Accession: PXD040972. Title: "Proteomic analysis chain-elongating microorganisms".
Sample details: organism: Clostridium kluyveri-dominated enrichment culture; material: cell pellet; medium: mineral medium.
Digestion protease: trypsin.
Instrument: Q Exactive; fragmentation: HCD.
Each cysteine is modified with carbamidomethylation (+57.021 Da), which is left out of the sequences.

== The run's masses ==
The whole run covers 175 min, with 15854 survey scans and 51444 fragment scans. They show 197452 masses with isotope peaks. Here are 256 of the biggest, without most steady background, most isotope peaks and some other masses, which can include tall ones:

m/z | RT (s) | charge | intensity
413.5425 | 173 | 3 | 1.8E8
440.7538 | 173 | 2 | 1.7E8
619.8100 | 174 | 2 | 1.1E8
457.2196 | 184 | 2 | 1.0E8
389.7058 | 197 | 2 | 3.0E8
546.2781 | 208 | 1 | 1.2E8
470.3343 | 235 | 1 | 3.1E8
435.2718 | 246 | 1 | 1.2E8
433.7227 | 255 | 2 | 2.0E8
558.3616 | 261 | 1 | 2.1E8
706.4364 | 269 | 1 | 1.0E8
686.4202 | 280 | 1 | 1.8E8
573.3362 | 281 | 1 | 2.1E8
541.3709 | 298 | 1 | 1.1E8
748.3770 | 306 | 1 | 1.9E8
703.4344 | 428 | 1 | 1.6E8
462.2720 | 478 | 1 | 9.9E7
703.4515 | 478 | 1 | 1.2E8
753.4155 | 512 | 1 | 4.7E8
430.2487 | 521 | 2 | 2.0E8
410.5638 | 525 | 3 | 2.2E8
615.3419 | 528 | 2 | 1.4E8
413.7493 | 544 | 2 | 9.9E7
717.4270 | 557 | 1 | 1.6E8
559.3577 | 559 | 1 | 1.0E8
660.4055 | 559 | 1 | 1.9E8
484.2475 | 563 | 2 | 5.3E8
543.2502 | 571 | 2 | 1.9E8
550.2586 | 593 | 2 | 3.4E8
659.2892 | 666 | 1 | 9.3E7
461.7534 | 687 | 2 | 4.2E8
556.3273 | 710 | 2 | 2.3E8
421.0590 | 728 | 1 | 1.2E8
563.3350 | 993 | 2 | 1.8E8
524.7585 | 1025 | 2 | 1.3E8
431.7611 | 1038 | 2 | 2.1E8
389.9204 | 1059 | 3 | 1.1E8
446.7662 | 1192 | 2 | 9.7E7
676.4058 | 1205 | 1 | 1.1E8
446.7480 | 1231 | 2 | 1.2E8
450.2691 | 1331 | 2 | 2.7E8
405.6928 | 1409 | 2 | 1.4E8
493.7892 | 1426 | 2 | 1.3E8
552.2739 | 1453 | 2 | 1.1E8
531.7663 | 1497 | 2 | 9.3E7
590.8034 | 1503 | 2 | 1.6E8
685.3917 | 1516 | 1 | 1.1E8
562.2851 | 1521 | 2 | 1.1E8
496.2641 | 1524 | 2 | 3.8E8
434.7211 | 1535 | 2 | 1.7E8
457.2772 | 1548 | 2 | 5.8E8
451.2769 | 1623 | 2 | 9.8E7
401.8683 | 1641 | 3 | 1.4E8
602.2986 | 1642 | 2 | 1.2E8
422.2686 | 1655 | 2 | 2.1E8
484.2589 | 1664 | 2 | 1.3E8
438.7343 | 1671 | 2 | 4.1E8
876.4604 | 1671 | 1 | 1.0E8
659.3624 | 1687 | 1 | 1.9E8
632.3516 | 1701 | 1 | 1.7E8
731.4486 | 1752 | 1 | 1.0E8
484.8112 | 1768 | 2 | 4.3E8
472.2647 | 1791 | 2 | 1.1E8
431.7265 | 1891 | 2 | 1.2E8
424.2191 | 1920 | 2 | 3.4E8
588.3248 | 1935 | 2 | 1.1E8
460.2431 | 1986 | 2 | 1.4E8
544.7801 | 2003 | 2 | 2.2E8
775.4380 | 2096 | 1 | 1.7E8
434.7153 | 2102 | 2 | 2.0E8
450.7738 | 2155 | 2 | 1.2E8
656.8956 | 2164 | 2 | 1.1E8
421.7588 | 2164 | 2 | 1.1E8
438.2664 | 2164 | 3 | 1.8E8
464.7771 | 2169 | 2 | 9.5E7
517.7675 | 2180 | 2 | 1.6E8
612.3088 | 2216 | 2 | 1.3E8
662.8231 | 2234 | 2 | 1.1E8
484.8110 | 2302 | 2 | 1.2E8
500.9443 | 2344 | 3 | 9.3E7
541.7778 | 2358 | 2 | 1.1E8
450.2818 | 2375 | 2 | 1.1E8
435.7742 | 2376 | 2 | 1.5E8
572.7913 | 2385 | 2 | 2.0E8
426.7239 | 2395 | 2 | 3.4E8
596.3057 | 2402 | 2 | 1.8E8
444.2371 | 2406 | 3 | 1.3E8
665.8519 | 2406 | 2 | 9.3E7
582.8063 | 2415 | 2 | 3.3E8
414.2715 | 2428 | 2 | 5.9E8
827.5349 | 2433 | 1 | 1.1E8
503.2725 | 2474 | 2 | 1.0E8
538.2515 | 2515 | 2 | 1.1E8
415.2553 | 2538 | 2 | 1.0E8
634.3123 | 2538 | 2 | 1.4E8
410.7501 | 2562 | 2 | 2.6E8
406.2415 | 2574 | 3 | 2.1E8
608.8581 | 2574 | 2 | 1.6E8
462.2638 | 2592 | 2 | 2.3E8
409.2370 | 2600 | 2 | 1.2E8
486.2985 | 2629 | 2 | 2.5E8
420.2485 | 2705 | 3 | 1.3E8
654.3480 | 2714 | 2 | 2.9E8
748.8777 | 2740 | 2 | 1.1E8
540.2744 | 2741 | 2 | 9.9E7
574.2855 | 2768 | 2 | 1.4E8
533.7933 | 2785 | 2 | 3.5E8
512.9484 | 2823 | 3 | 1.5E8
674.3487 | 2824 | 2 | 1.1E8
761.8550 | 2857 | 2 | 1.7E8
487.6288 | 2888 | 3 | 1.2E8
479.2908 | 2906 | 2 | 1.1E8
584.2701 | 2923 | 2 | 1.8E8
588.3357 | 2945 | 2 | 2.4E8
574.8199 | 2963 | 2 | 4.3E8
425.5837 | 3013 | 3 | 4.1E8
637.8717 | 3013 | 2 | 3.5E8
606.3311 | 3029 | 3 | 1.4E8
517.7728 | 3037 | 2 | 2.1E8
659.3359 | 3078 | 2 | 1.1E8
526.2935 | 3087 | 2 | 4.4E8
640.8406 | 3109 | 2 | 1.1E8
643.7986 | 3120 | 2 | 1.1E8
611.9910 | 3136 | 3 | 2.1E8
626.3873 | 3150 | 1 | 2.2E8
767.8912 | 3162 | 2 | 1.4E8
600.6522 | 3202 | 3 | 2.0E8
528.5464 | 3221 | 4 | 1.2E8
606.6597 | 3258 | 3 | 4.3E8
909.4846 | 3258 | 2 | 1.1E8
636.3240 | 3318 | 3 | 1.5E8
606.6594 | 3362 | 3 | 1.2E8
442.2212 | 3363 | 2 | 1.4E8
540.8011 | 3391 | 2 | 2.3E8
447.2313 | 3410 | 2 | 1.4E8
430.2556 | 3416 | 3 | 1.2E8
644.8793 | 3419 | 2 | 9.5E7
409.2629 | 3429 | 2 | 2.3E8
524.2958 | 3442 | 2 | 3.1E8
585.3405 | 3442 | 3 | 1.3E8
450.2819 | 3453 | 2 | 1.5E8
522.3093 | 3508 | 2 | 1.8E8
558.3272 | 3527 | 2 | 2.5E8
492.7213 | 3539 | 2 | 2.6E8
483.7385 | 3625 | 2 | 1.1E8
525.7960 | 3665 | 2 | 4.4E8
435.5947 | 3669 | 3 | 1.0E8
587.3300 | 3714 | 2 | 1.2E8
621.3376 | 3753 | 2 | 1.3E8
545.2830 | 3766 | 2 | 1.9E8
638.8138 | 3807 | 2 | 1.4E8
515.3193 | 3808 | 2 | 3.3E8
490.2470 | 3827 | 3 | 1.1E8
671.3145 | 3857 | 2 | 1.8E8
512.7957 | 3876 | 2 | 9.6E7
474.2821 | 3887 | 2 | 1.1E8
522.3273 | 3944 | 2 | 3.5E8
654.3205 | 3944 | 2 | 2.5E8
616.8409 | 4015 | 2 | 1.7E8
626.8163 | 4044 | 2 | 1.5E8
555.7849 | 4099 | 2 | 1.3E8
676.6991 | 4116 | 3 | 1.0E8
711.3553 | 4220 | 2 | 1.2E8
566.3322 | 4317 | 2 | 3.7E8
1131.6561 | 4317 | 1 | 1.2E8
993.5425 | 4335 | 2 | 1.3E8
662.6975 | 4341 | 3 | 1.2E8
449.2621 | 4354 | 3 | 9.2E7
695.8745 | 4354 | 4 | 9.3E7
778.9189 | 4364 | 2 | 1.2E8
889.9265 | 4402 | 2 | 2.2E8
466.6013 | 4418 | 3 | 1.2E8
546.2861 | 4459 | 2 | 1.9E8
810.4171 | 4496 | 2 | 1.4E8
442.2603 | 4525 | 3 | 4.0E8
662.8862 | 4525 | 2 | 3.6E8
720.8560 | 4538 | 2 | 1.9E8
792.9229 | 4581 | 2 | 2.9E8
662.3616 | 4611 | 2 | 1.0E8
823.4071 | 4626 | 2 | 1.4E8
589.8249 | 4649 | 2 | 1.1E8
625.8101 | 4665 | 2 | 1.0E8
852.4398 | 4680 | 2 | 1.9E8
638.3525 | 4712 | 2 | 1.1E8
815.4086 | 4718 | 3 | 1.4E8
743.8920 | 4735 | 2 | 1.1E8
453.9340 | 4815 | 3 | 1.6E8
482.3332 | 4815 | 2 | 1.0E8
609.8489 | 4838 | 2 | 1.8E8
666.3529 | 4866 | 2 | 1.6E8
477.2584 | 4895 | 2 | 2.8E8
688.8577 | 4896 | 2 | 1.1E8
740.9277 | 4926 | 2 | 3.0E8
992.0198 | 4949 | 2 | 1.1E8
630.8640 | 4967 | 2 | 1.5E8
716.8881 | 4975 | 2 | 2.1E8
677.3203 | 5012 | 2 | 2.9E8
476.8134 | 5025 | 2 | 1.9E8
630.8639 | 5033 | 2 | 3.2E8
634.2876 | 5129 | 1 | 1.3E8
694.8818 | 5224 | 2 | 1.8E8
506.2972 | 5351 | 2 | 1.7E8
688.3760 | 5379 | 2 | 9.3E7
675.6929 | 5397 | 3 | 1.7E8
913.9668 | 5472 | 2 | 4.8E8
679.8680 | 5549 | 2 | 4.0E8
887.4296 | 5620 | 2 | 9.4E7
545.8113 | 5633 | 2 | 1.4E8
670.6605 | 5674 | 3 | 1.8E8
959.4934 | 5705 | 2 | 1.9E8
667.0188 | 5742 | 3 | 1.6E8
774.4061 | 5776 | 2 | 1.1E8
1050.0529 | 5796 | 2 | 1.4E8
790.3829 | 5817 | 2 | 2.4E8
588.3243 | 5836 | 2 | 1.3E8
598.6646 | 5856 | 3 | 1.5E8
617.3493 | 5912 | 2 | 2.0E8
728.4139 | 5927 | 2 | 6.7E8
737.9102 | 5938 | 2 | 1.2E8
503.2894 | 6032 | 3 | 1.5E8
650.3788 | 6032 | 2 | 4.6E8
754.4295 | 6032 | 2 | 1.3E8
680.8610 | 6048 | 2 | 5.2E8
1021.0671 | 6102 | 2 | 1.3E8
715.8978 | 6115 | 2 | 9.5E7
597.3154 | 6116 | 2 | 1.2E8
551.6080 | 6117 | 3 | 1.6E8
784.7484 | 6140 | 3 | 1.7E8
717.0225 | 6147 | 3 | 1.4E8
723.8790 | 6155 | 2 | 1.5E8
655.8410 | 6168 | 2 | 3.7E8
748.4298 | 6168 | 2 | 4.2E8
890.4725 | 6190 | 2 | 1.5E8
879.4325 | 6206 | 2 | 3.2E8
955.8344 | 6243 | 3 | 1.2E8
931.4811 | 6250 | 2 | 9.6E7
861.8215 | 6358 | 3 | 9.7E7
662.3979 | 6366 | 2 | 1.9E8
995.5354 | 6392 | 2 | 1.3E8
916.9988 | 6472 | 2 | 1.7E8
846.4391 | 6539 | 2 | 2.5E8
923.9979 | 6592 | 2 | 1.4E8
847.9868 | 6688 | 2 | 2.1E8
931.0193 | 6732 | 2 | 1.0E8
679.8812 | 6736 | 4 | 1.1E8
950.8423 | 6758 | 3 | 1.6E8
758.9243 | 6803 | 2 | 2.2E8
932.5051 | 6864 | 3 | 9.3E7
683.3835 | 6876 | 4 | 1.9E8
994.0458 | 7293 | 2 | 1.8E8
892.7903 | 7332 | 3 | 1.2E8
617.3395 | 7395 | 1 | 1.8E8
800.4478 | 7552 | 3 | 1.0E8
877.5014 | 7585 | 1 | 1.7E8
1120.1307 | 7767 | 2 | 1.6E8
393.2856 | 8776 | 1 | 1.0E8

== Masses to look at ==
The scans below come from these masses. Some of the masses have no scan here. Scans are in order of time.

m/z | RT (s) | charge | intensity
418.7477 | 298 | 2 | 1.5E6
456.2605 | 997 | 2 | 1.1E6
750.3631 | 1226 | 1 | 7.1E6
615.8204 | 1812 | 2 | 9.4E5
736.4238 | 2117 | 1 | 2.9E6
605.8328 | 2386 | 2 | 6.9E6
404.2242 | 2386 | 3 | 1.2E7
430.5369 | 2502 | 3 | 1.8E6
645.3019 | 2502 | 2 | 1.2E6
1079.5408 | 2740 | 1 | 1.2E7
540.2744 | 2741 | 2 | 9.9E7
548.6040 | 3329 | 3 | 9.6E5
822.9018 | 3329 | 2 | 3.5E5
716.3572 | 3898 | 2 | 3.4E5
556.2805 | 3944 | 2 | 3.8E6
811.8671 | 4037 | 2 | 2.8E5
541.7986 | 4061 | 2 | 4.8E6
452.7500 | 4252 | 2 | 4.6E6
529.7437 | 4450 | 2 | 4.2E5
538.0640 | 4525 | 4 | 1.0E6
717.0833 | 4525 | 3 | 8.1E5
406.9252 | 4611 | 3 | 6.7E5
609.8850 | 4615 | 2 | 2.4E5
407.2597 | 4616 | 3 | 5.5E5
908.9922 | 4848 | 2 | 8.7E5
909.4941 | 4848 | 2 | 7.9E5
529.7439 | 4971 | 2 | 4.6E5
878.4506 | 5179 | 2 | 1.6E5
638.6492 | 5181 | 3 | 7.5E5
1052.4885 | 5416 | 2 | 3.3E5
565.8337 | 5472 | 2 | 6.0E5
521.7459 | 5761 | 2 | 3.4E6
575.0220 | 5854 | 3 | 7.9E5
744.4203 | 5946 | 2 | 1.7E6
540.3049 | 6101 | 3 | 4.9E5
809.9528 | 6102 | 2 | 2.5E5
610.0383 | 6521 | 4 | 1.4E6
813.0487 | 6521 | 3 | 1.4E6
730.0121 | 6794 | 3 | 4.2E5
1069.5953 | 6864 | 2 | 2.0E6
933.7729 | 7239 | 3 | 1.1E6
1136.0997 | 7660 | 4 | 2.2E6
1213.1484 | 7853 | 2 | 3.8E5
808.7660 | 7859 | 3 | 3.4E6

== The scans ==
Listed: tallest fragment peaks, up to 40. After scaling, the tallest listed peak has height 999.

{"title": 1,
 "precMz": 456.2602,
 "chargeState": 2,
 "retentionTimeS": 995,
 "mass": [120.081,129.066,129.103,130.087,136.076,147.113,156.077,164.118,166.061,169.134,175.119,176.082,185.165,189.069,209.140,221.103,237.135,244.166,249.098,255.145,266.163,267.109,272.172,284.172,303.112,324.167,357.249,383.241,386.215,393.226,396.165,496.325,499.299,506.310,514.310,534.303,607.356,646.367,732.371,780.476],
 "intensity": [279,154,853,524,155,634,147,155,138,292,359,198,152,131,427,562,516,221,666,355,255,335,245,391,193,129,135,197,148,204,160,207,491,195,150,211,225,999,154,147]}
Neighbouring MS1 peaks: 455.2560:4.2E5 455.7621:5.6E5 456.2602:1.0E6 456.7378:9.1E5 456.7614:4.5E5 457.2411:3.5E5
Proposed sequence: MGNIIVHK
ID confidence: 99%
Other candidates: nothing close
Annotated peaks:
- 129.103: y1-H2O
- 130.087: y1-NH3
- 147.113: y1
- 189.069: b2
- 266.163: y2-H2O
- 284.172: y2
- 303.112: b3
- 383.241: y3
- 496.325: y4
- 780.476: y7

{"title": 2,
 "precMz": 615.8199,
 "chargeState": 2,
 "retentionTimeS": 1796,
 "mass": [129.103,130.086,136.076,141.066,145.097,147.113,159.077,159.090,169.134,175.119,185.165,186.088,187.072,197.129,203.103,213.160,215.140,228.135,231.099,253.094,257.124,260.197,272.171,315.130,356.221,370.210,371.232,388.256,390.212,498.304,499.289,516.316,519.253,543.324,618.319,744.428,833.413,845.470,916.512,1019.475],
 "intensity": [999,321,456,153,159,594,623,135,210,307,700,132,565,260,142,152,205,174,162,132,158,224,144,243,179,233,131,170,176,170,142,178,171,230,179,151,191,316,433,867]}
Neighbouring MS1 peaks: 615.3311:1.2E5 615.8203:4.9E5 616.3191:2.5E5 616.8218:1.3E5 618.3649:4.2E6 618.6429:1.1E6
Proposed sequence: DAQATEVQQLK
ID confidence: 99%
Other candidates: nothing close
Annotated peaks:
- 129.103: y1-H2O
- 130.086: y1-NH3
- 147.113: y1
- 159.077: a2
- 187.072: b2
- 260.197: y2
- 315.130: b3
- 370.210: QQL internal
- 371.232: y3-NH3
- 388.256: y3
- 498.304: y4-H2O
- 499.289: y4-NH3
- 516.316: y4
- 744.428: y6
- 845.470: y7
- 916.512: y8

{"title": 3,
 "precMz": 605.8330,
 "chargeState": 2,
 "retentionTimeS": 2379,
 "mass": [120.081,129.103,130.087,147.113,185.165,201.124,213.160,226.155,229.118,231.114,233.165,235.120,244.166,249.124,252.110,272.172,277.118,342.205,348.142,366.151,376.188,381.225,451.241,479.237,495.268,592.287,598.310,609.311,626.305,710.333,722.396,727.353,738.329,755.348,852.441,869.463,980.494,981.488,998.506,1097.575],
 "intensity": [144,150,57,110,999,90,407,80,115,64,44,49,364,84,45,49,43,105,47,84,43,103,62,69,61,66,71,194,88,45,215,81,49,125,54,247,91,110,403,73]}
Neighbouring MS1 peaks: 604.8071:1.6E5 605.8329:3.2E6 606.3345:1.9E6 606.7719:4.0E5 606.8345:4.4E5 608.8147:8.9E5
Proposed sequence: IVEFLNNHPK
ID confidence: 99%
Other candidates: nothing close
Annotated peaks:
- 120.081: imm F
- 129.103: y1-H2O
- 130.087: y1-NH3
- 147.113: y1
- 185.165: a2
- 201.124: VE-CO internal
- 213.160: b2
- 226.155: y2-H2O
- 229.118: VE internal
- 235.120: HP internal
- 244.166: y2
- 249.124: EF-CO internal
- 252.110: NH internal
- 277.118: EF internal
- 342.205: b3
- 366.151: NNH internal
- 376.188: VEF internal
- 381.225: y3
- 479.237: LNNH internal
- 495.268: y4
- 592.287: y5-NH3
- 609.311: y5
- 722.396: y6
- 852.441: y7-NH3
- 869.463: y7
- 980.494: y8-H2O
- 981.488: y8-NH3
- 998.506: y8
- 1097.575: y9

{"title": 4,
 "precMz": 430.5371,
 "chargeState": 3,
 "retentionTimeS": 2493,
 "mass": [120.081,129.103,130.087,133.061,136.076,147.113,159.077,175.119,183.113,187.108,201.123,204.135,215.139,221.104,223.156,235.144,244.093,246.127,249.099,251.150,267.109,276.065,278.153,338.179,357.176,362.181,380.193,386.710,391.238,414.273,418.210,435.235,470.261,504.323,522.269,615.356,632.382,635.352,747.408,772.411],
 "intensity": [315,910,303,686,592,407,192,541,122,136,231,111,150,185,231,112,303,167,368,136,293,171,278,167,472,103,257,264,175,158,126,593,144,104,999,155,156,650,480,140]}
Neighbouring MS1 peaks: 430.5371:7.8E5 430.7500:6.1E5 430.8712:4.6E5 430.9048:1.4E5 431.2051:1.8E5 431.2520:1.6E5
Proposed sequence: DCIEHISPYR
ID confidence: 99%
Other candidates: nothing close
Annotated peaks:
- 136.076: imm Y
- 175.119: y1
- 276.065: b2
- 338.179: y2
- 362.181: IEH-H2O internal
- 380.193: IEH internal
- 386.710: y6^2
- 418.210: y3-NH3
- 435.235: y3
- 522.269: y4
- 635.352: y5
- 772.411: y6

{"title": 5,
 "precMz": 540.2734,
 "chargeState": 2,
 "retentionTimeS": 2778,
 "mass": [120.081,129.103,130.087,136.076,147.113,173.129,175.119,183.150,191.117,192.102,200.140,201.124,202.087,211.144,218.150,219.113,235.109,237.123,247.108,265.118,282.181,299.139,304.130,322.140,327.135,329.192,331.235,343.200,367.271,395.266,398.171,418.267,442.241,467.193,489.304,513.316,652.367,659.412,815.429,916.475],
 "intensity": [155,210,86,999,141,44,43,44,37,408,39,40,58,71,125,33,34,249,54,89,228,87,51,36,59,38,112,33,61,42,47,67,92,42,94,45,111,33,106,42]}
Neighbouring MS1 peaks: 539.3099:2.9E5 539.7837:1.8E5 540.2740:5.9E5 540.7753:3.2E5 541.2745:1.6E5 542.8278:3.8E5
Proposed sequence: YTYYASIAK
ID confidence: 99%
Other candidates: nothing close
Annotated peaks:
- 129.103: y1-H2O
- 130.087: y1-NH3
- 136.076: imm Y
- 147.113: y1
- 200.140: y2-H2O
- 201.124: y2-NH3
- 218.150: y2
- 235.109: YA internal
- 237.123: a2
- 247.108: b2-H2O
- 265.118: b2
- 299.139: YY-CO internal
- 304.130: YAS-H2O internal
- 322.140: YAS internal
- 327.135: YY internal
- 331.235: y3
- 343.200: ASIA internal
- 398.171: YYA internal
- 418.267: y4
- 489.304: y5
- 652.367: y6
- 815.429: y7
- 916.475: y8

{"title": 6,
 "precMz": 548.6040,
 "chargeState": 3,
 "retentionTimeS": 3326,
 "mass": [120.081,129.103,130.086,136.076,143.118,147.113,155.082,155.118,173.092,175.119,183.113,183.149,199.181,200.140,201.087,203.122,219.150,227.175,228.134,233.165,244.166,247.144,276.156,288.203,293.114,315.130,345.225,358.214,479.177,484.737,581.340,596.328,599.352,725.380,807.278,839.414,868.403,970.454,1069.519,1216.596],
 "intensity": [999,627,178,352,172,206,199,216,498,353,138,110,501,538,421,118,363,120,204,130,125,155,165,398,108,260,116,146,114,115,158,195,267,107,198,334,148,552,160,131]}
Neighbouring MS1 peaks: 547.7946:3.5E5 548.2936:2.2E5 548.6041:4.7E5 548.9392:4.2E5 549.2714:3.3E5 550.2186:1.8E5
Proposed sequence: AENIFVMNENHAVR
ID confidence: 99%
Other candidates: nothing close
Annotated peaks:
- 120.081: imm F
- 173.092: a2
- 175.119: y1
- 201.087: b2
- 315.130: b3
- 345.225: y3
- 596.328: y5
- 839.414: y7
- 970.454: y8
- 1069.519: y9
- 1216.596: y10

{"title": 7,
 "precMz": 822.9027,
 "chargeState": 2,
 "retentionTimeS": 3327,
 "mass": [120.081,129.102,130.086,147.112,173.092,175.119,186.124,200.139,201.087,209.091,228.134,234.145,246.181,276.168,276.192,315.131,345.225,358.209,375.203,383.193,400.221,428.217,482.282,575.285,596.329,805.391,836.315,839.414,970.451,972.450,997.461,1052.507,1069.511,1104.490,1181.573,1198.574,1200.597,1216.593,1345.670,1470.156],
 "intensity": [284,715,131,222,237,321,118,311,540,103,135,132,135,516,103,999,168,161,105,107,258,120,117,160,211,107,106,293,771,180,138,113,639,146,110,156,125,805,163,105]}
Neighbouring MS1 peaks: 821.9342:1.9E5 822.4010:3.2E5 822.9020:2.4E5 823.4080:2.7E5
Proposed sequence: AENIFVMNENHAVR via the M+1 peak
ID confidence: 99%
Other candidates: nothing close
Annotated peaks:
- 120.081: imm F
- 173.092: a2
- 175.119: y1
- 200.139: NI-CO internal
- 201.087: b2
- 228.134: NI internal
- 315.131: b3
- 345.225: y3
- 375.203: NIF internal
- 400.221: a4
- 428.217: b4
- 482.282: y4
- 575.285: b5
- 596.329: y5
- 805.391: b7
- 839.414: y7
- 970.451: y8
- 1052.507: y9-NH3
- 1069.511: y9
- 1198.574: y10-H2O
- 1216.593: y10

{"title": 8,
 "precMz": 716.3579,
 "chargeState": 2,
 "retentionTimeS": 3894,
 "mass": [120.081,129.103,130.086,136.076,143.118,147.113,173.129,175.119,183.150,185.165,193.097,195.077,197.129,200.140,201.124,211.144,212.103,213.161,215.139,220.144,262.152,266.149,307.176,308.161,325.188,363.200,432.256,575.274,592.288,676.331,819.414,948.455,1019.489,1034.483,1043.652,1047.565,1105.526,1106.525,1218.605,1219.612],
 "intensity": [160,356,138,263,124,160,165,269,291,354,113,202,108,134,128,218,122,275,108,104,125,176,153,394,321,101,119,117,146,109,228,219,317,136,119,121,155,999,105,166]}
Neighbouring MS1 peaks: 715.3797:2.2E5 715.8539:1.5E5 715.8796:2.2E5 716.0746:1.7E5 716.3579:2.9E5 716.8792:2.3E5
Proposed sequence: NPISAENLCGLSR via the M+1 peak
ID confidence: 99%
Other candidates: nothing close
Annotated peaks:
- 173.129: IS-CO internal
- 175.119: y1
- 183.150: PI-CO internal
- 195.077: b2-NH3
- 201.124: IS internal
- 211.144: PI internal
- 212.103: b2
- 262.152: y2
- 307.176: b3-H2O
- 308.161: b3-NH3
- 325.188: b3
- 432.256: y4
- 592.288: y5
- 819.414: y7
- 948.455: y8
- 1019.489: y9
- 1106.525: y10
- 1219.612: y11

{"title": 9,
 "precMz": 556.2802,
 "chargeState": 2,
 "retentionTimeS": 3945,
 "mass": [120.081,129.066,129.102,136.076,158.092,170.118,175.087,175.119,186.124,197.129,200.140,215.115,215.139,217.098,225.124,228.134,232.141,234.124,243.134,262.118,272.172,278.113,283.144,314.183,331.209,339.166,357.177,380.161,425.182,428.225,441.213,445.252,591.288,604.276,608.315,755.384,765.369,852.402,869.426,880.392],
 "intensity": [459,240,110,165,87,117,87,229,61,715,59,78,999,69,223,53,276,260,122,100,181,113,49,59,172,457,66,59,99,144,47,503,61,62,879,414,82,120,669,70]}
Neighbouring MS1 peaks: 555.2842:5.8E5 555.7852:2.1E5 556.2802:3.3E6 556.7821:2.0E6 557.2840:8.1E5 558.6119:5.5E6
Proposed sequence: EINFYNVGR
ID confidence: 99%
Other candidates: nothing close
Annotated peaks:
- 120.081: imm F
- 136.076: imm Y
- 158.092: y1-NH3
- 175.119: y1
- 200.140: IN-CO internal
- 215.115: y2-NH3
- 215.139: a2
- 225.124: b2-H2O
- 228.134: IN internal
- 232.141: y2
- 234.124: NF-CO internal
- 243.134: b2
- 262.118: NF internal
- 278.113: YN internal
- 314.183: y3-NH3
- 331.209: y3
- 339.166: b3-H2O
- 357.177: b3
- 425.182: NFY internal
- 428.225: y4-NH3
- 445.252: y4
- 591.288: y5-NH3
- 608.315: y5
- 755.384: y6
- 852.402: y7-NH3
- 869.426: y7

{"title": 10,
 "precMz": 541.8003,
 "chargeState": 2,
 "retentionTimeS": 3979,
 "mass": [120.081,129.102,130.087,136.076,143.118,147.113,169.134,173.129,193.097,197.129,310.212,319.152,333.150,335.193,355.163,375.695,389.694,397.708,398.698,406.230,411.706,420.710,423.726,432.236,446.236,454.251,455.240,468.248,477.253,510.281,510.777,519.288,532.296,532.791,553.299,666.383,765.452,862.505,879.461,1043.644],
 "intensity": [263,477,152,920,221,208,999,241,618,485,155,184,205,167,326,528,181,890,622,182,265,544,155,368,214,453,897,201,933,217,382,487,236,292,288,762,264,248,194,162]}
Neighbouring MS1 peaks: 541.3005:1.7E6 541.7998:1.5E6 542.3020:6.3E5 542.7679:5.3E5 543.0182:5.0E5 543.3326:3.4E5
Proposed sequence: GYPVLFASTK
ID confidence: 99%
Other candidates: nothing close
Annotated peaks:
- 120.081: imm F
- 129.102: y1-H2O
- 130.087: y1-NH3
- 136.076: imm Y
- 147.113: y1
- 193.097: a2
- 310.212: PVL internal
- 335.193: y3
- 406.230: y4
- 532.791: prec-H2O^2
- 553.299: y5
- 666.383: y6
- 765.452: y7
- 862.505: y8

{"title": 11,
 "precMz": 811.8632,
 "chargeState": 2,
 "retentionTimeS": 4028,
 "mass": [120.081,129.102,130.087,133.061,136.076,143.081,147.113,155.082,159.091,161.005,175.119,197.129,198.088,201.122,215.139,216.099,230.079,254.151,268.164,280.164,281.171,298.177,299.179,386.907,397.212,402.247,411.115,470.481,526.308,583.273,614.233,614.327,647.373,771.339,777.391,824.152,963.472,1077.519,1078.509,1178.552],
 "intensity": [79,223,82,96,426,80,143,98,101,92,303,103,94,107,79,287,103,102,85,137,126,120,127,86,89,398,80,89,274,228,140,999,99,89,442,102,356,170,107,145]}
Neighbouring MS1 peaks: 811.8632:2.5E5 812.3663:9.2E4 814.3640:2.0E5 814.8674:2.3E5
Proposed sequence: NTNDTNWYPDNIR
ID confidence: 99%
Other candidates: nothing close
Annotated peaks:
- 136.076: imm Y
- 159.091: imm W
- 175.119: y1
- 198.088: b2-H2O
- 216.099: b2
- 230.079: ND internal
- 402.247: y3
- 614.327: y5
- 777.391: y6
- 963.472: y7
- 1077.519: y8
- 1178.552: y9

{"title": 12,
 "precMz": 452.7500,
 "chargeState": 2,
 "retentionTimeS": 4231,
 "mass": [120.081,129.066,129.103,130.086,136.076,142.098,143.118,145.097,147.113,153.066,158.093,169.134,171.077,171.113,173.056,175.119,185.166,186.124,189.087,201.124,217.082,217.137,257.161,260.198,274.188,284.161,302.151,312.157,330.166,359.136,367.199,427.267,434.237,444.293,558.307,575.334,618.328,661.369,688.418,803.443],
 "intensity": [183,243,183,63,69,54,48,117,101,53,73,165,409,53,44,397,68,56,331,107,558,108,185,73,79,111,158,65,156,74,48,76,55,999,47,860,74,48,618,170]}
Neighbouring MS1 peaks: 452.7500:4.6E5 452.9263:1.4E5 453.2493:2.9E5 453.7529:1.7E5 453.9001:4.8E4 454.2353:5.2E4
Proposed sequence: TDLMGLVR
ID confidence: 99%
Other candidates: nothing close
Annotated peaks:
- 143.118: GL-CO internal
- 158.093: y1-NH3
- 171.113: GL internal
- 175.119: y1
- 189.087: a2
- 217.082: b2
- 257.161: y2-NH3
- 274.188: y2
- 312.157: b3-H2O
- 330.166: b3
- 427.267: y4-NH3
- 444.293: y4
- 558.307: y5-NH3
- 575.334: y5
- 688.418: y6
- 803.443: y7

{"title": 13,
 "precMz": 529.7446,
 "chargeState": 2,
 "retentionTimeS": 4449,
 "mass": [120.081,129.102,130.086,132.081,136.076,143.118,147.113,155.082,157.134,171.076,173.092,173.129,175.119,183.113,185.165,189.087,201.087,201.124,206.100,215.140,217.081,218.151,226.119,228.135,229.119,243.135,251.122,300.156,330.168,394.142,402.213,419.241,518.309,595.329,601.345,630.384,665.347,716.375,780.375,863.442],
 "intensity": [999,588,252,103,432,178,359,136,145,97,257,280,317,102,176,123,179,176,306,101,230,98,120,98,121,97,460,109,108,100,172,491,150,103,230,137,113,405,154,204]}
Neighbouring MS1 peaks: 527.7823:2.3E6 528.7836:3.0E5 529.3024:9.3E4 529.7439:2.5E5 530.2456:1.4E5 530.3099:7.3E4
Proposed sequence: MFDM[+15.9949]VPFR
ID confidence: 99%
Other candidates: nothing close
Annotated peaks:
- 120.081: imm F
- 175.119: y1
- 251.122: a2
- 394.142: b3
- 402.213: y3-NH3
- 419.241: y3
- 518.309: y4
- 601.345: y5-CH4SO
- 665.347: y5
- 716.375: y6-CH4SO
- 780.375: y6
- 863.442: y7-CH4SO

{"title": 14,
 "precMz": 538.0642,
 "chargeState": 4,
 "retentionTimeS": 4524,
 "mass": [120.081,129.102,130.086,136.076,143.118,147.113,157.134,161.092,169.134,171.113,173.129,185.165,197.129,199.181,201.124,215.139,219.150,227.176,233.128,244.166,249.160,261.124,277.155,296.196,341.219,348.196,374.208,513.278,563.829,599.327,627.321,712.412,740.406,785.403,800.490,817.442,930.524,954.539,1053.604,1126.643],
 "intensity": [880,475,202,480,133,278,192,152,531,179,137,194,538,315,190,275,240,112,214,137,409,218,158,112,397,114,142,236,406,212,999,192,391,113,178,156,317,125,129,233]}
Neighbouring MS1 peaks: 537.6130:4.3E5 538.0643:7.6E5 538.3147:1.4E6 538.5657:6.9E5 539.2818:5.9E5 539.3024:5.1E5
Proposed sequence: IRENNIVAIPVIDDKNVVK
ID confidence: 90%
Other candidates: nothing close
Annotated peaks:
- 129.102: y1-H2O
- 130.086: y1-NH3
- 147.113: y1
- 173.129: y3^2
- 513.278: b4
- 563.829: y10^2
- 599.327: a5
- 627.321: b5
- 712.412: a6
- 740.406: b6
- 817.442: y7
- 930.524: y8
- 1126.643: y10

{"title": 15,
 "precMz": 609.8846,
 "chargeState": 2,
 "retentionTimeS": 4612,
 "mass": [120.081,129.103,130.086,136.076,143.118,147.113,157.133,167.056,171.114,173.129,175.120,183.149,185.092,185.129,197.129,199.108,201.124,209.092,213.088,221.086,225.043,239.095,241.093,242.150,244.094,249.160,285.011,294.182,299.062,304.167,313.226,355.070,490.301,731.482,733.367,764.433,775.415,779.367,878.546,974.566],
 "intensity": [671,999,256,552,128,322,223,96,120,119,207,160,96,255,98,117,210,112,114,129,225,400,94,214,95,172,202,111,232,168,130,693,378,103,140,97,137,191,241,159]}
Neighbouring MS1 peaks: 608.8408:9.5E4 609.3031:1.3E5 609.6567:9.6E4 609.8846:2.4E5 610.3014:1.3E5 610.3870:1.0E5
Proposed sequence: LAGVFLKPVFK
ID confidence: 99%
Other candidates: nothing close
Annotated peaks:
- 120.081: imm F
- 129.103: y1-H2O
- 130.086: y1-NH3
- 147.113: y1
- 157.133: a2
- 185.129: b2
- 242.150: b3
- 294.182: y2
- 304.167: GVF internal
- 490.301: y4
- 731.482: y6
- 878.546: y7

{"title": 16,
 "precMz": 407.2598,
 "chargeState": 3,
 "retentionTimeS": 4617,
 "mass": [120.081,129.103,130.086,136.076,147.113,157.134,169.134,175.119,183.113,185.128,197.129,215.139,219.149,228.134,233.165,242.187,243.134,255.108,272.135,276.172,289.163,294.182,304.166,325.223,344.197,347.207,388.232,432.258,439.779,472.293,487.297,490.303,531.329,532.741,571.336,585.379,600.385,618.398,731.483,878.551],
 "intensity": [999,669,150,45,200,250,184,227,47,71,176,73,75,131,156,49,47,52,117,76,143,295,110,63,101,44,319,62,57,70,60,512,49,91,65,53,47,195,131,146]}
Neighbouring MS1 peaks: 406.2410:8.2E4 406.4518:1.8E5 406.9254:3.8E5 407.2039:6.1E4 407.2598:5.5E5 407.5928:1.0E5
Proposed sequence: LAGVFLKPVFK via the M+1 peak
ID confidence: 99%
Other candidates: nothing close
Annotated peaks:
- 120.081: imm F
- 129.103: y1-H2O
- 130.086: y1-NH3
- 147.113: y1
- 157.134: a2
- 185.128: b2
- 197.129: y3^2
- 228.134: AGV internal
- 242.187: LK internal
- 276.172: y2-H2O
- 294.182: y2
- 304.166: GVF internal
- 325.223: KPV internal
- 344.197: PVF internal
- 439.779: y7^2
- 472.293: y4-H2O
- 490.303: y4
- 618.398: y5
- 731.483: y6
- 878.551: y7

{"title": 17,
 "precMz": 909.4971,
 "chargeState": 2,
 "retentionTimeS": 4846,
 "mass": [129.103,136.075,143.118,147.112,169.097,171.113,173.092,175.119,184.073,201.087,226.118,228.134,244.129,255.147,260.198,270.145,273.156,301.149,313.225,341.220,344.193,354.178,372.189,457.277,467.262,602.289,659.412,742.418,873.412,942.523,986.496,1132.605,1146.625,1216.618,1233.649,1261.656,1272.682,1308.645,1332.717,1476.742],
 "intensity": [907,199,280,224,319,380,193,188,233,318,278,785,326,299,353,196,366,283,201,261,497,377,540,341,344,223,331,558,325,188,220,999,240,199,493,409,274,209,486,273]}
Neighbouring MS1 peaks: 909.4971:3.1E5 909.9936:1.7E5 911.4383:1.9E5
Proposed sequence: GSGVAIVTPFNDKGVDLK via the M+1 peak
ID confidence: 90%
Other candidates: nothing close
Annotated peaks:
- 129.103: y1-H2O
- 147.112: y1
- 184.073: b3-H2O
- 226.118: SGV-H2O internal
- 228.134: GVA internal
- 244.129: SGV internal
- 260.198: y2
- 273.156: a4
- 301.149: b4
- 341.220: GVAI internal
- 344.193: a5
- 354.178: b5-H2O
- 372.189: b5
- 467.262: b6-H2O
- 659.412: y6
- 1132.605: y10
- 1216.618: y11-NH3
- 1233.649: y11
- 1332.717: y12

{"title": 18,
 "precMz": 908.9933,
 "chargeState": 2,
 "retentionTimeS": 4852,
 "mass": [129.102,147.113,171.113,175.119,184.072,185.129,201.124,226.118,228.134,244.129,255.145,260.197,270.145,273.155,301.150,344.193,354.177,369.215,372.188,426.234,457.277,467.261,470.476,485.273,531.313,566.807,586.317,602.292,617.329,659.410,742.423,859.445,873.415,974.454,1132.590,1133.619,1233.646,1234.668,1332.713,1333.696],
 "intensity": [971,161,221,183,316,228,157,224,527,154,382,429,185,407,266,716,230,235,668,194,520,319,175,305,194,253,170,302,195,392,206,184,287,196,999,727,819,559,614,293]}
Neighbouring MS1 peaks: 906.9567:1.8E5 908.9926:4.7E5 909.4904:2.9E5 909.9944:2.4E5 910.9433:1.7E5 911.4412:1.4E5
Proposed sequence: GSGVAIVTPFNDKGVDLK
ID confidence: 98%
Other candidates: nothing close
Annotated peaks:
- 129.102: y1-H2O
- 147.113: y1
- 171.113: VA internal
- 184.072: b3-H2O
- 185.129: AI internal
- 201.124: VT internal
- 228.134: GVA internal
- 244.129: DK internal
- 260.197: y2
- 273.155: a4
- 301.150: b4
- 344.193: a5
- 354.177: b5-H2O
- 372.188: b5
- 457.277: a6
- 467.261: b6-H2O
- 485.273: b6
- 531.313: y5
- 566.807: y10^2
- 602.292: PFNDK internal
- 617.329: y11^2
- 659.410: y6
- 1132.590: y10
- 1233.646: y11
- 1332.713: y12

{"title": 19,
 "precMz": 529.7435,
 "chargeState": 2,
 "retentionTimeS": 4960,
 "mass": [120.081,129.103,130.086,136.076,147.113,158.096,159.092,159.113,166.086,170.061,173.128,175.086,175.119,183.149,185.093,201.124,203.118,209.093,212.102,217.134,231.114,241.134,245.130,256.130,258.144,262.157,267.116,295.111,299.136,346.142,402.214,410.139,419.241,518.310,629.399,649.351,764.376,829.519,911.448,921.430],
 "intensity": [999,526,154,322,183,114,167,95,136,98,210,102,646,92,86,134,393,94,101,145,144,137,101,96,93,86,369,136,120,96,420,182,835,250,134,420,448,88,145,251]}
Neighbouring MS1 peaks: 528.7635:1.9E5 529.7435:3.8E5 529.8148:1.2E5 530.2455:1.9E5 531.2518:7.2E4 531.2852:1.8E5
Same precursor as scan 13, but 9 min later. A modification may sit on another residue here, which would move the fragments between the two sites. The peaks in common include that scan's y1, y3 and y4.
Proposed sequence: M[+15.9949]FDMVPFR
ID confidence: 99%
Other candidates: nothing close
Annotated peaks:
- 120.081: imm F
- 175.119: y1
- 217.134: PF-CO internal
- 231.114: b2-CH4SO
- 245.130: PF internal
- 267.116: a2
- 295.111: b2
- 346.142: b3-CH4SO
- 402.214: y3-NH3
- 410.139: b3
- 419.241: y3
- 518.310: y4
- 649.351: y5
- 764.376: y6
- 911.448: y7

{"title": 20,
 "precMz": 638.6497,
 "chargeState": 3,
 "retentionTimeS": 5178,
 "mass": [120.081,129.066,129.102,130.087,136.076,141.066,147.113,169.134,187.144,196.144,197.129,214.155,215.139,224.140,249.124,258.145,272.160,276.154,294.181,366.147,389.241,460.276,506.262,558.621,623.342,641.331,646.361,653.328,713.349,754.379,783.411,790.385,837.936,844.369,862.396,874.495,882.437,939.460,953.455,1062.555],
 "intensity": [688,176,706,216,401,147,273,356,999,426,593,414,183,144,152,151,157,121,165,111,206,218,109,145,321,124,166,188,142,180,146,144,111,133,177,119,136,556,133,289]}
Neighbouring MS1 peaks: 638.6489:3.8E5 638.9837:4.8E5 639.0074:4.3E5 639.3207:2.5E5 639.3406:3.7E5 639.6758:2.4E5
Proposed sequence: VKTEDGTMLGGAMYALEK
ID confidence: 99%
Other candidates: nothing close
Annotated peaks:
- 129.102: y1-H2O
- 130.087: y1-NH3
- 136.076: imm Y
- 147.113: y1
- 258.145: y2-H2O
- 276.154: y2
- 366.147: AMY internal
- 389.241: y3
- 460.276: y4
- 623.342: y5
- 713.349: b7-H2O
- 754.379: y6
- 862.396: b8
- 882.437: y8
- 939.460: y9

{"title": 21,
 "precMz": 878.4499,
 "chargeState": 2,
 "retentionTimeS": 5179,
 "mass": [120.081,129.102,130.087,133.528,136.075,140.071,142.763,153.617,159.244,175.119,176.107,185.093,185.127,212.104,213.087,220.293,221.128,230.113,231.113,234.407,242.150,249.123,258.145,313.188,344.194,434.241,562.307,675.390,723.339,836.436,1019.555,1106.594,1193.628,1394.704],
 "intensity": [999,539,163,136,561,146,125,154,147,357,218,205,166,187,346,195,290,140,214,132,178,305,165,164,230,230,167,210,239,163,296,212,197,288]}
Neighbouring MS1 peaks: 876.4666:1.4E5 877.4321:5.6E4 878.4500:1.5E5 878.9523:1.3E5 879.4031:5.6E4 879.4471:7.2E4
Proposed sequence: FTIGSGSSGTSVIQMGVK
ID confidence: 90%
Other candidates: nothing close
Annotated peaks:
- 120.081: imm F
- 129.102: y1-H2O
- 130.087: y1-NH3
- 221.128: a2
- 231.113: b2-H2O
- 242.150: IQ internal
- 249.123: b2
- 258.145: IGS internal
- 434.241: y4
- 562.307: y5
- 675.390: y6
- 1019.555: y10
- 1106.594: y11
- 1193.628: y12
- 1394.704: y15

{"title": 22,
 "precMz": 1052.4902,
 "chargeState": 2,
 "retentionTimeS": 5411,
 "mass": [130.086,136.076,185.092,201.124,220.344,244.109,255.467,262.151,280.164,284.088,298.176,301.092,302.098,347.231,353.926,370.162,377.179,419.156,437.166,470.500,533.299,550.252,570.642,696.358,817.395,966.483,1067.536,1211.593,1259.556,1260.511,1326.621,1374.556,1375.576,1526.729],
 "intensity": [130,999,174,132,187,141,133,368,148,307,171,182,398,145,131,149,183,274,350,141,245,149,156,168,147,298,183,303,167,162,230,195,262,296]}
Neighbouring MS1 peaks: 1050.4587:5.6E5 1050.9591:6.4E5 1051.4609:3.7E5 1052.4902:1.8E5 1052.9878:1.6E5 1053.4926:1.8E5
Proposed sequence: EGDYISLDGSTGNVYGESIK
ID confidence: 90%
Other candidates: nothing close
Annotated peaks:
- 130.086: y1-NH3
- 136.076: imm Y
- 201.124: IS internal
- 284.088: b3-H2O
- 302.098: b3
- 347.231: y3
- 437.166: YGES internal
- 533.299: y5
- 696.358: y6
- 966.483: y9
- 1067.536: y10
- 1211.593: y12
- 1326.621: y13
- 1526.729: y15

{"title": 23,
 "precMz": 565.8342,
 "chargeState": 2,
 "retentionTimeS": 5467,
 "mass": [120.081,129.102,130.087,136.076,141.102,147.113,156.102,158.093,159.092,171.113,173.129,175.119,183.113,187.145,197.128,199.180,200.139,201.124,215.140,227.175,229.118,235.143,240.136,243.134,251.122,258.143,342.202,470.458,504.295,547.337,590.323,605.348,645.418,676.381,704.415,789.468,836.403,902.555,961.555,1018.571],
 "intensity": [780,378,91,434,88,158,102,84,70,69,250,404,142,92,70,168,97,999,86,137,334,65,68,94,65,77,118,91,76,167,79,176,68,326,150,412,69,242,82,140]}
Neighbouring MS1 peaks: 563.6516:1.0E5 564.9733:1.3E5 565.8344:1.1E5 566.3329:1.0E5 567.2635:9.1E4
Proposed sequence: DIILEMLKR
ID confidence: 85%
Other candidates: anything else [15%]
Annotated peaks:
- 158.093: y1-NH3
- 175.119: y1
- 199.180: II-CO internal
- 201.124: a2
- 215.140: LE-CO internal
- 227.175: II internal
- 229.118: b2
- 243.134: LE internal
- 342.202: b3
- 547.337: y4
- 676.381: y5
- 789.468: y6
- 902.555: y7

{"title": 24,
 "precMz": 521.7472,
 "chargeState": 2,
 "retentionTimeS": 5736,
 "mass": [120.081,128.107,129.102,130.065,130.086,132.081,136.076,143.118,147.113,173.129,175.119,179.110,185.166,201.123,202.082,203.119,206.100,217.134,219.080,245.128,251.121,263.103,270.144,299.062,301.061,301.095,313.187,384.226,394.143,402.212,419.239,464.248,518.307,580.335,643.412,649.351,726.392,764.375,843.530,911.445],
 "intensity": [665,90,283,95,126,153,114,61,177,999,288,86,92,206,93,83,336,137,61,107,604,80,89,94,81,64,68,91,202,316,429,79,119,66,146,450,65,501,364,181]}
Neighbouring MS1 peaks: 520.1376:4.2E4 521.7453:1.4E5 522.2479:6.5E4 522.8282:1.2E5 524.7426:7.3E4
Against scan 19, this peptide measures about 15.99 Da lighter. The peaks in common include scan 19's y1, y3, y4, y5, y6 and y7. Moved by the same mass: that scan's b3 to 394.143.
Proposed sequence: MFDMVPFR
ID confidence: 99%
Other candidates: nothing close
Annotated peaks:
- 120.081: imm F
- 175.119: y1
- 217.134: PF-CO internal
- 245.128: PF internal
- 251.121: a2
- 263.103: FD internal
- 394.143: b3
- 402.212: y3-NH3
- 419.239: y3
- 518.307: y4
- 649.351: y5
- 764.375: y6
- 911.445: y7

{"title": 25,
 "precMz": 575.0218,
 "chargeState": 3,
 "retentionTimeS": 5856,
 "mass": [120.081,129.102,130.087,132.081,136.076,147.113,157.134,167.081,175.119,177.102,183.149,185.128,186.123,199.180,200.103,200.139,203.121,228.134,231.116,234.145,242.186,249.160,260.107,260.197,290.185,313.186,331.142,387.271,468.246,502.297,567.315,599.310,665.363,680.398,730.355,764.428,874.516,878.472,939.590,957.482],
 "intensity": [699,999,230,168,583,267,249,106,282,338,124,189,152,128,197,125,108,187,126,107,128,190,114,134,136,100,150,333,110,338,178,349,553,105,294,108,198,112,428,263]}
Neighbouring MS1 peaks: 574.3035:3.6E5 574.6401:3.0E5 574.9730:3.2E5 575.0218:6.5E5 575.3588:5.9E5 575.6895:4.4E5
Proposed sequence: IAQMVIKPIEQVLIK
ID confidence: 90%
Other candidates: nothing close
Annotated peaks:
- 129.102: y1-H2O
- 130.087: y1-NH3
- 147.113: y1
- 157.134: a2
- 185.128: b2
- 242.186: y2-H2O
- 260.197: y2
- 313.186: b3
- 939.590: y8

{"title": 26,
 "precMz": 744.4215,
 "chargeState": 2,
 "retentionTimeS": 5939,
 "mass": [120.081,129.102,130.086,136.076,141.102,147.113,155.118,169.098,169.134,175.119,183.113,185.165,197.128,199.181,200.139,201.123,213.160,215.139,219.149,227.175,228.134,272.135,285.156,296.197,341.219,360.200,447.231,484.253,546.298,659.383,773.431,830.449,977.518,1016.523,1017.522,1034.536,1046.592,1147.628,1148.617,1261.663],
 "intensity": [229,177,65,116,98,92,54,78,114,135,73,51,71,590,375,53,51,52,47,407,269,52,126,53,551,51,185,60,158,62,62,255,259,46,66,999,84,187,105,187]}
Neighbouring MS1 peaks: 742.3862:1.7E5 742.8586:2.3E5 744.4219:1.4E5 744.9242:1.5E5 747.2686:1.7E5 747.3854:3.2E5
Proposed sequence: LINIGFGNIVSANR
ID confidence: 99%
Other candidates: nothing close
Annotated peaks:
- 120.081: imm F
- 175.119: y1
- 185.165: IV-CO internal
- 199.181: a2
- 200.139: IN-CO internal
- 213.160: IV internal
- 227.175: b2
- 228.134: IN internal
- 272.135: y2-NH3
- 285.156: NIG internal
- 341.219: b3
- 360.200: y3
- 447.231: y4
- 546.298: y5
- 659.383: y6
- 773.431: y7
- 830.449: y8
- 977.518: y9
- 1016.523: y10-H2O
- 1017.522: y10-NH3
- 1034.536: y10
- 1147.628: y11
- 1261.663: y12

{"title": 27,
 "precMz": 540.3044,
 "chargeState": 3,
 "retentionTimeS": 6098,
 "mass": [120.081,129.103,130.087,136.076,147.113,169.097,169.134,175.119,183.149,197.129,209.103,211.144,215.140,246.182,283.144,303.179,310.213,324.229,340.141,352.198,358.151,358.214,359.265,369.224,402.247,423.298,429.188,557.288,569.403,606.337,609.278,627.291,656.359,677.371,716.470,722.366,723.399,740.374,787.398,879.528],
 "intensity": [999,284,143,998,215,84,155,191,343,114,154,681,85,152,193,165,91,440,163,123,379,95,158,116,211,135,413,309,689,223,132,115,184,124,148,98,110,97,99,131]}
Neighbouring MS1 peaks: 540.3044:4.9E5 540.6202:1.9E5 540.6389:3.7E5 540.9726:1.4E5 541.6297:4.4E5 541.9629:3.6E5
Proposed sequence: GYHAPTIYFPLIVK
ID confidence: 99%
Other candidates: nothing close
Annotated peaks:
- 120.081: imm F
- 129.103: y1-H2O
- 130.087: y1-NH3
- 136.076: imm Y
- 147.113: y1
- 169.097: AP internal
- 183.149: PL-CO internal
- 197.129: TI-H2O internal
- 209.103: HA internal
- 211.144: PL internal
- 215.140: TI internal
- 246.182: y2
- 324.229: PLI internal
- 340.141: b3-H2O
- 358.151: b3
- 358.214: FPL internal
- 359.265: y3
- 423.298: PLIV internal
- 429.188: b4
- 569.403: y5
- 609.278: b6-H2O
- 627.291: b6
- 716.470: y6
- 722.366: b7-H2O
- 740.374: b7
- 879.528: y7

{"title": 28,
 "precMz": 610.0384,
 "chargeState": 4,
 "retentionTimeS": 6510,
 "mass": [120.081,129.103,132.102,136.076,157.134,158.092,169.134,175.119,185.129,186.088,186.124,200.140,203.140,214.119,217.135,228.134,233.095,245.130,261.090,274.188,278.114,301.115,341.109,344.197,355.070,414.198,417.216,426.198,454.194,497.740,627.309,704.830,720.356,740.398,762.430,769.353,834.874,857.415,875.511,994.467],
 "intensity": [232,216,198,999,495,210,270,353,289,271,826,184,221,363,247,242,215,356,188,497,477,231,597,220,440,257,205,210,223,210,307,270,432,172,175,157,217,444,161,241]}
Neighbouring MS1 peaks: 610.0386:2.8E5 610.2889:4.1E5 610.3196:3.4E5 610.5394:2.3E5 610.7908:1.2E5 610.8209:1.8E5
Proposed sequence: EDNLIAIMEGELDHHSTEEVR
ID confidence: 90%
Other candidates: nothing close
Annotated peaks:
- 158.092: y1-NH3
- 175.119: y1
- 274.188: y2
- 341.109: b3-H2O
- 454.194: b4-H2O
- 497.740: y8^2
- 704.830: y12^2
- 720.356: y6
- 769.353: y13^2
- 834.874: y14^2
- 857.415: y7
- 994.467: y8

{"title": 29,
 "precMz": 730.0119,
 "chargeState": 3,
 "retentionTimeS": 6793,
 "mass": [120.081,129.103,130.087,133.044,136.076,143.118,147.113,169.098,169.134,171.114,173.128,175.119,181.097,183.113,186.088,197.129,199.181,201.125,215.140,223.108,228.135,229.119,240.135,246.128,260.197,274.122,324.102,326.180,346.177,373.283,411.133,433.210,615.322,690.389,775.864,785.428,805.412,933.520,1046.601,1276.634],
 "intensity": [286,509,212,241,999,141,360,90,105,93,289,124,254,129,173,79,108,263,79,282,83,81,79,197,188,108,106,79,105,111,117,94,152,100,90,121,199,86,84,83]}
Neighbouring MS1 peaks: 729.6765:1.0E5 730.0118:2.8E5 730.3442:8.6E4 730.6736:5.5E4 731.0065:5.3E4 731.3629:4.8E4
Proposed sequence: ISYCLNCDDLKDAMDLLK via the M+1 peak
ID confidence: 99%
Other candidates: nothing close
Annotated peaks:
- 129.103: y1-H2O
- 130.087: y1-NH3
- 133.044: imm C(cam)
- 136.076: imm Y
- 147.113: y1
- 173.128: a2
- 183.113: b2-H2O
- 201.125: b2
- 228.135: LN internal
- 229.119: DL internal
- 246.128: CL-CO internal
- 260.197: y2
- 274.122: CL internal
- 324.102: YC internal
- 346.177: b3-H2O
- 373.283: y3
- 411.133: SYC internal
- 690.389: y6
- 775.864: y13^2
- 805.412: y7
- 933.520: y8
- 1046.601: y9
- 1276.634: y11

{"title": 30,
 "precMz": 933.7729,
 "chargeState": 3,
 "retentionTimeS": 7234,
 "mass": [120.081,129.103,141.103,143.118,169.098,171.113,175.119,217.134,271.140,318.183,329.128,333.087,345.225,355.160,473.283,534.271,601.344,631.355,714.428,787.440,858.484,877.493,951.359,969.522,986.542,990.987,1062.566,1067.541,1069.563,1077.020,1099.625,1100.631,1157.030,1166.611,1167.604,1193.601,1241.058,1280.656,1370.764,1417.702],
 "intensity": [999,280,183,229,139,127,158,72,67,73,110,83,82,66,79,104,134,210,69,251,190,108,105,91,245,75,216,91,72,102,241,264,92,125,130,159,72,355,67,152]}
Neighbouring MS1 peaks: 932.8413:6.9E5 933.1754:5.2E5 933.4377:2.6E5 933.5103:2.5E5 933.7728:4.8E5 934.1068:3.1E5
Proposed sequence: GIFPACGDFSTDLHSMGQYIQQGLR via the M+1 peak
ID confidence: 99%
Other candidates: nothing close
Annotated peaks:
- 120.081: imm F
- 141.103: PA-CO internal
- 143.118: a2
- 169.098: PA internal
- 171.113: b2
- 175.119: y1
- 318.183: b3
- 329.128: PAC internal
- 333.087: CGD internal
- 345.225: y3
- 473.283: y4
- 601.344: y5
- 714.428: y6
- 877.493: y7
- 990.987: y17^2
- 1062.566: y9
- 1077.020: y19^2
- 1157.030: y20^2
- 1193.601: y10
- 1241.058: y22^2
- 1280.656: y11
- 1417.702: y12

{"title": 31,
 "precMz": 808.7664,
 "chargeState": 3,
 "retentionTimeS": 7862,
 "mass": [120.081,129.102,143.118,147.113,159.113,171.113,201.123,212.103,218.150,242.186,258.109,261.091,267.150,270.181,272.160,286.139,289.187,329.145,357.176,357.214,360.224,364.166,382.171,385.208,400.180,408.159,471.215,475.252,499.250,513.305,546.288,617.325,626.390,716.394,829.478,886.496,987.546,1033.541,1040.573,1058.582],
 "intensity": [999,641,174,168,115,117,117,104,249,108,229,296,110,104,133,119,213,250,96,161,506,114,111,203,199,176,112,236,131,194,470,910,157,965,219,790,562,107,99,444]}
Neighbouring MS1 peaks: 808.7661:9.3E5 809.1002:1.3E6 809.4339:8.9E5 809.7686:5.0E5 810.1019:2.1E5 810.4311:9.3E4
Proposed sequence: LKDLGVMEFFSVATGIVAADAAAK
ID confidence: 99%
Other candidates: nothing close
Annotated peaks:
- 120.081: imm F
- 129.102: y1-H2O
- 143.118: LG-CO internal
- 147.113: y1
- 171.113: LG internal
- 201.123: y2-NH3
- 218.150: y2
- 242.186: b2
- 258.109: AAD internal
- 261.091: ME internal
- 270.181: LGV internal
- 272.160: y3-NH3
- 286.139: DLG internal
- 289.187: y3
- 329.145: AADA internal
- 357.176: VAAD internal
- 357.214: b3
- 360.224: y4
- 385.208: DLGV internal
- 408.159: MEF internal
- 475.252: y5
- 546.288: y6
- 617.325: y7
- 626.390: b6
- 716.394: y8
- 829.478: y9
- 886.496: y10
- 987.546: y11
- 1033.541: b9
- 1040.573: y12-H2O
- 1058.582: y12

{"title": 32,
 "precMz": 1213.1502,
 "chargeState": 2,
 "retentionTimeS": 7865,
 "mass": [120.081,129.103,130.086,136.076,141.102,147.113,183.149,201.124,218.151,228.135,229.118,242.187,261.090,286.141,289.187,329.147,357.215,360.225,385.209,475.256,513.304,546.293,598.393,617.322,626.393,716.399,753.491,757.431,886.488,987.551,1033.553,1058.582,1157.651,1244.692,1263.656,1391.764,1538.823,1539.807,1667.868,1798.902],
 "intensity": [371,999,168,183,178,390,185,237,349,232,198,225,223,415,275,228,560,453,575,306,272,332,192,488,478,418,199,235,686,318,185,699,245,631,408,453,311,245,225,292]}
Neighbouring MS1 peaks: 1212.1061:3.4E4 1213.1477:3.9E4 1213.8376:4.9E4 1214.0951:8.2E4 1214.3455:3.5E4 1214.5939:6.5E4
Proposed sequence: LKDLGVMEFFSVATGIVAADAAAK via the M+1 peak
ID confidence: 99%
Other candidates: nothing close
Annotated peaks:
- 120.081: imm F
- 129.103: y1-H2O
- 130.086: y1-NH3
- 147.113: y1
- 201.124: y2-NH3
- 218.151: y2
- 229.118: DL internal
- 242.187: b2
- 261.090: ME internal
- 286.141: DLG internal
- 289.187: y3
- 329.147: AADA internal
- 357.215: b3
- 360.225: y4
- 385.209: DLGV internal
- 475.256: y5
- 546.293: y6
- 598.393: a6
- 617.322: y7
- 626.393: b6
- 716.399: y8
- 757.431: b7
- 886.488: b8
- 987.551: y11
- 1033.553: b9
- 1058.582: y12
- 1157.651: y13
- 1244.692: y14
- 1391.764: y15
- 1538.823: b14
- 1667.868: y17
- 1798.902: y18

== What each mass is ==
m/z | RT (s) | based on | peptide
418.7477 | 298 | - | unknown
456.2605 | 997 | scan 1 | MGNIIVHK
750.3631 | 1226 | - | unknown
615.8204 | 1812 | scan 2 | DAQATEVQQLK
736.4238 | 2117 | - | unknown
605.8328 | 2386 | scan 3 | IVEFLNNHPK
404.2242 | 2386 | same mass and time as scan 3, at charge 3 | IVEFLNNHPK
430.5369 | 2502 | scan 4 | DCIEHISPYR
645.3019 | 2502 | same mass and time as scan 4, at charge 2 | DCIEHISPYR
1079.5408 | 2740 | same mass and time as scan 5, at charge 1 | YTYYASIAK
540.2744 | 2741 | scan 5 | YTYYASIAK
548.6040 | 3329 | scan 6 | AENIFVMNENHAVR
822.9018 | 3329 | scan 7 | AENIFVMNENHAVR via the M+1 peak
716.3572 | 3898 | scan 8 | NPISAENLCGLSR via the M+1 peak
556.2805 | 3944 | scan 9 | EINFYNVGR
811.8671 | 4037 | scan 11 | NTNDTNWYPDNIR
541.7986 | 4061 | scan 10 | GYPVLFASTK
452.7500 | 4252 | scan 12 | TDLMGLVR
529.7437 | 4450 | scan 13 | MFDM[+15.9949]VPFR
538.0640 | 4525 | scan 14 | IRENNIVAIPVIDDKNVVK
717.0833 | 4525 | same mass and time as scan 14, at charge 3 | IRENNIVAIPVIDDKNVVK
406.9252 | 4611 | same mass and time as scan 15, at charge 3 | LAGVFLKPVFK
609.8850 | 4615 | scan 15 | LAGVFLKPVFK
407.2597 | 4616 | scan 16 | LAGVFLKPVFK via the M+1 peak
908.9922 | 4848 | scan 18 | GSGVAIVTPFNDKGVDLK
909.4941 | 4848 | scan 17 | GSGVAIVTPFNDKGVDLK via the M+1 peak
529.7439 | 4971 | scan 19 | M[+15.9949]FDMVPFR
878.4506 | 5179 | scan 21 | FTIGSGSSGTSVIQMGVK
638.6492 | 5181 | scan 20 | VKTEDGTMLGGAMYALEK
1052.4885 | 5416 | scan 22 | EGDYISLDGSTGNVYGESIK
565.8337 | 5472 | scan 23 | DIILEMLKR
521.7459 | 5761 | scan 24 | MFDMVPFR
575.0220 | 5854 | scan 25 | IAQMVIKPIEQVLIK
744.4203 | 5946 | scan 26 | LINIGFGNIVSANR
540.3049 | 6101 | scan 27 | GYHAPTIYFPLIVK
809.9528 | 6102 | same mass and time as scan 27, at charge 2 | GYHAPTIYFPLIVK
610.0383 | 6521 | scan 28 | EDNLIAIMEGELDHHSTEEVR
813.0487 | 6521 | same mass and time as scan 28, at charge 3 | EDNLIAIMEGELDHHSTEEVR
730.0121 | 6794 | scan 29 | ISYCLNCDDLKDAMDLLK via the M+1 peak
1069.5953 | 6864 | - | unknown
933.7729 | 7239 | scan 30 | GIFPACGDFSTDLHSMGQYIQQGLR via the M+1 peak
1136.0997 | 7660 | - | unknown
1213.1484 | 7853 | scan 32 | LKDLGVMEFFSVATGIVAADAAAK via the M+1 peak
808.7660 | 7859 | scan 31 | LKDLGVMEFFSVATGIVAADAAAK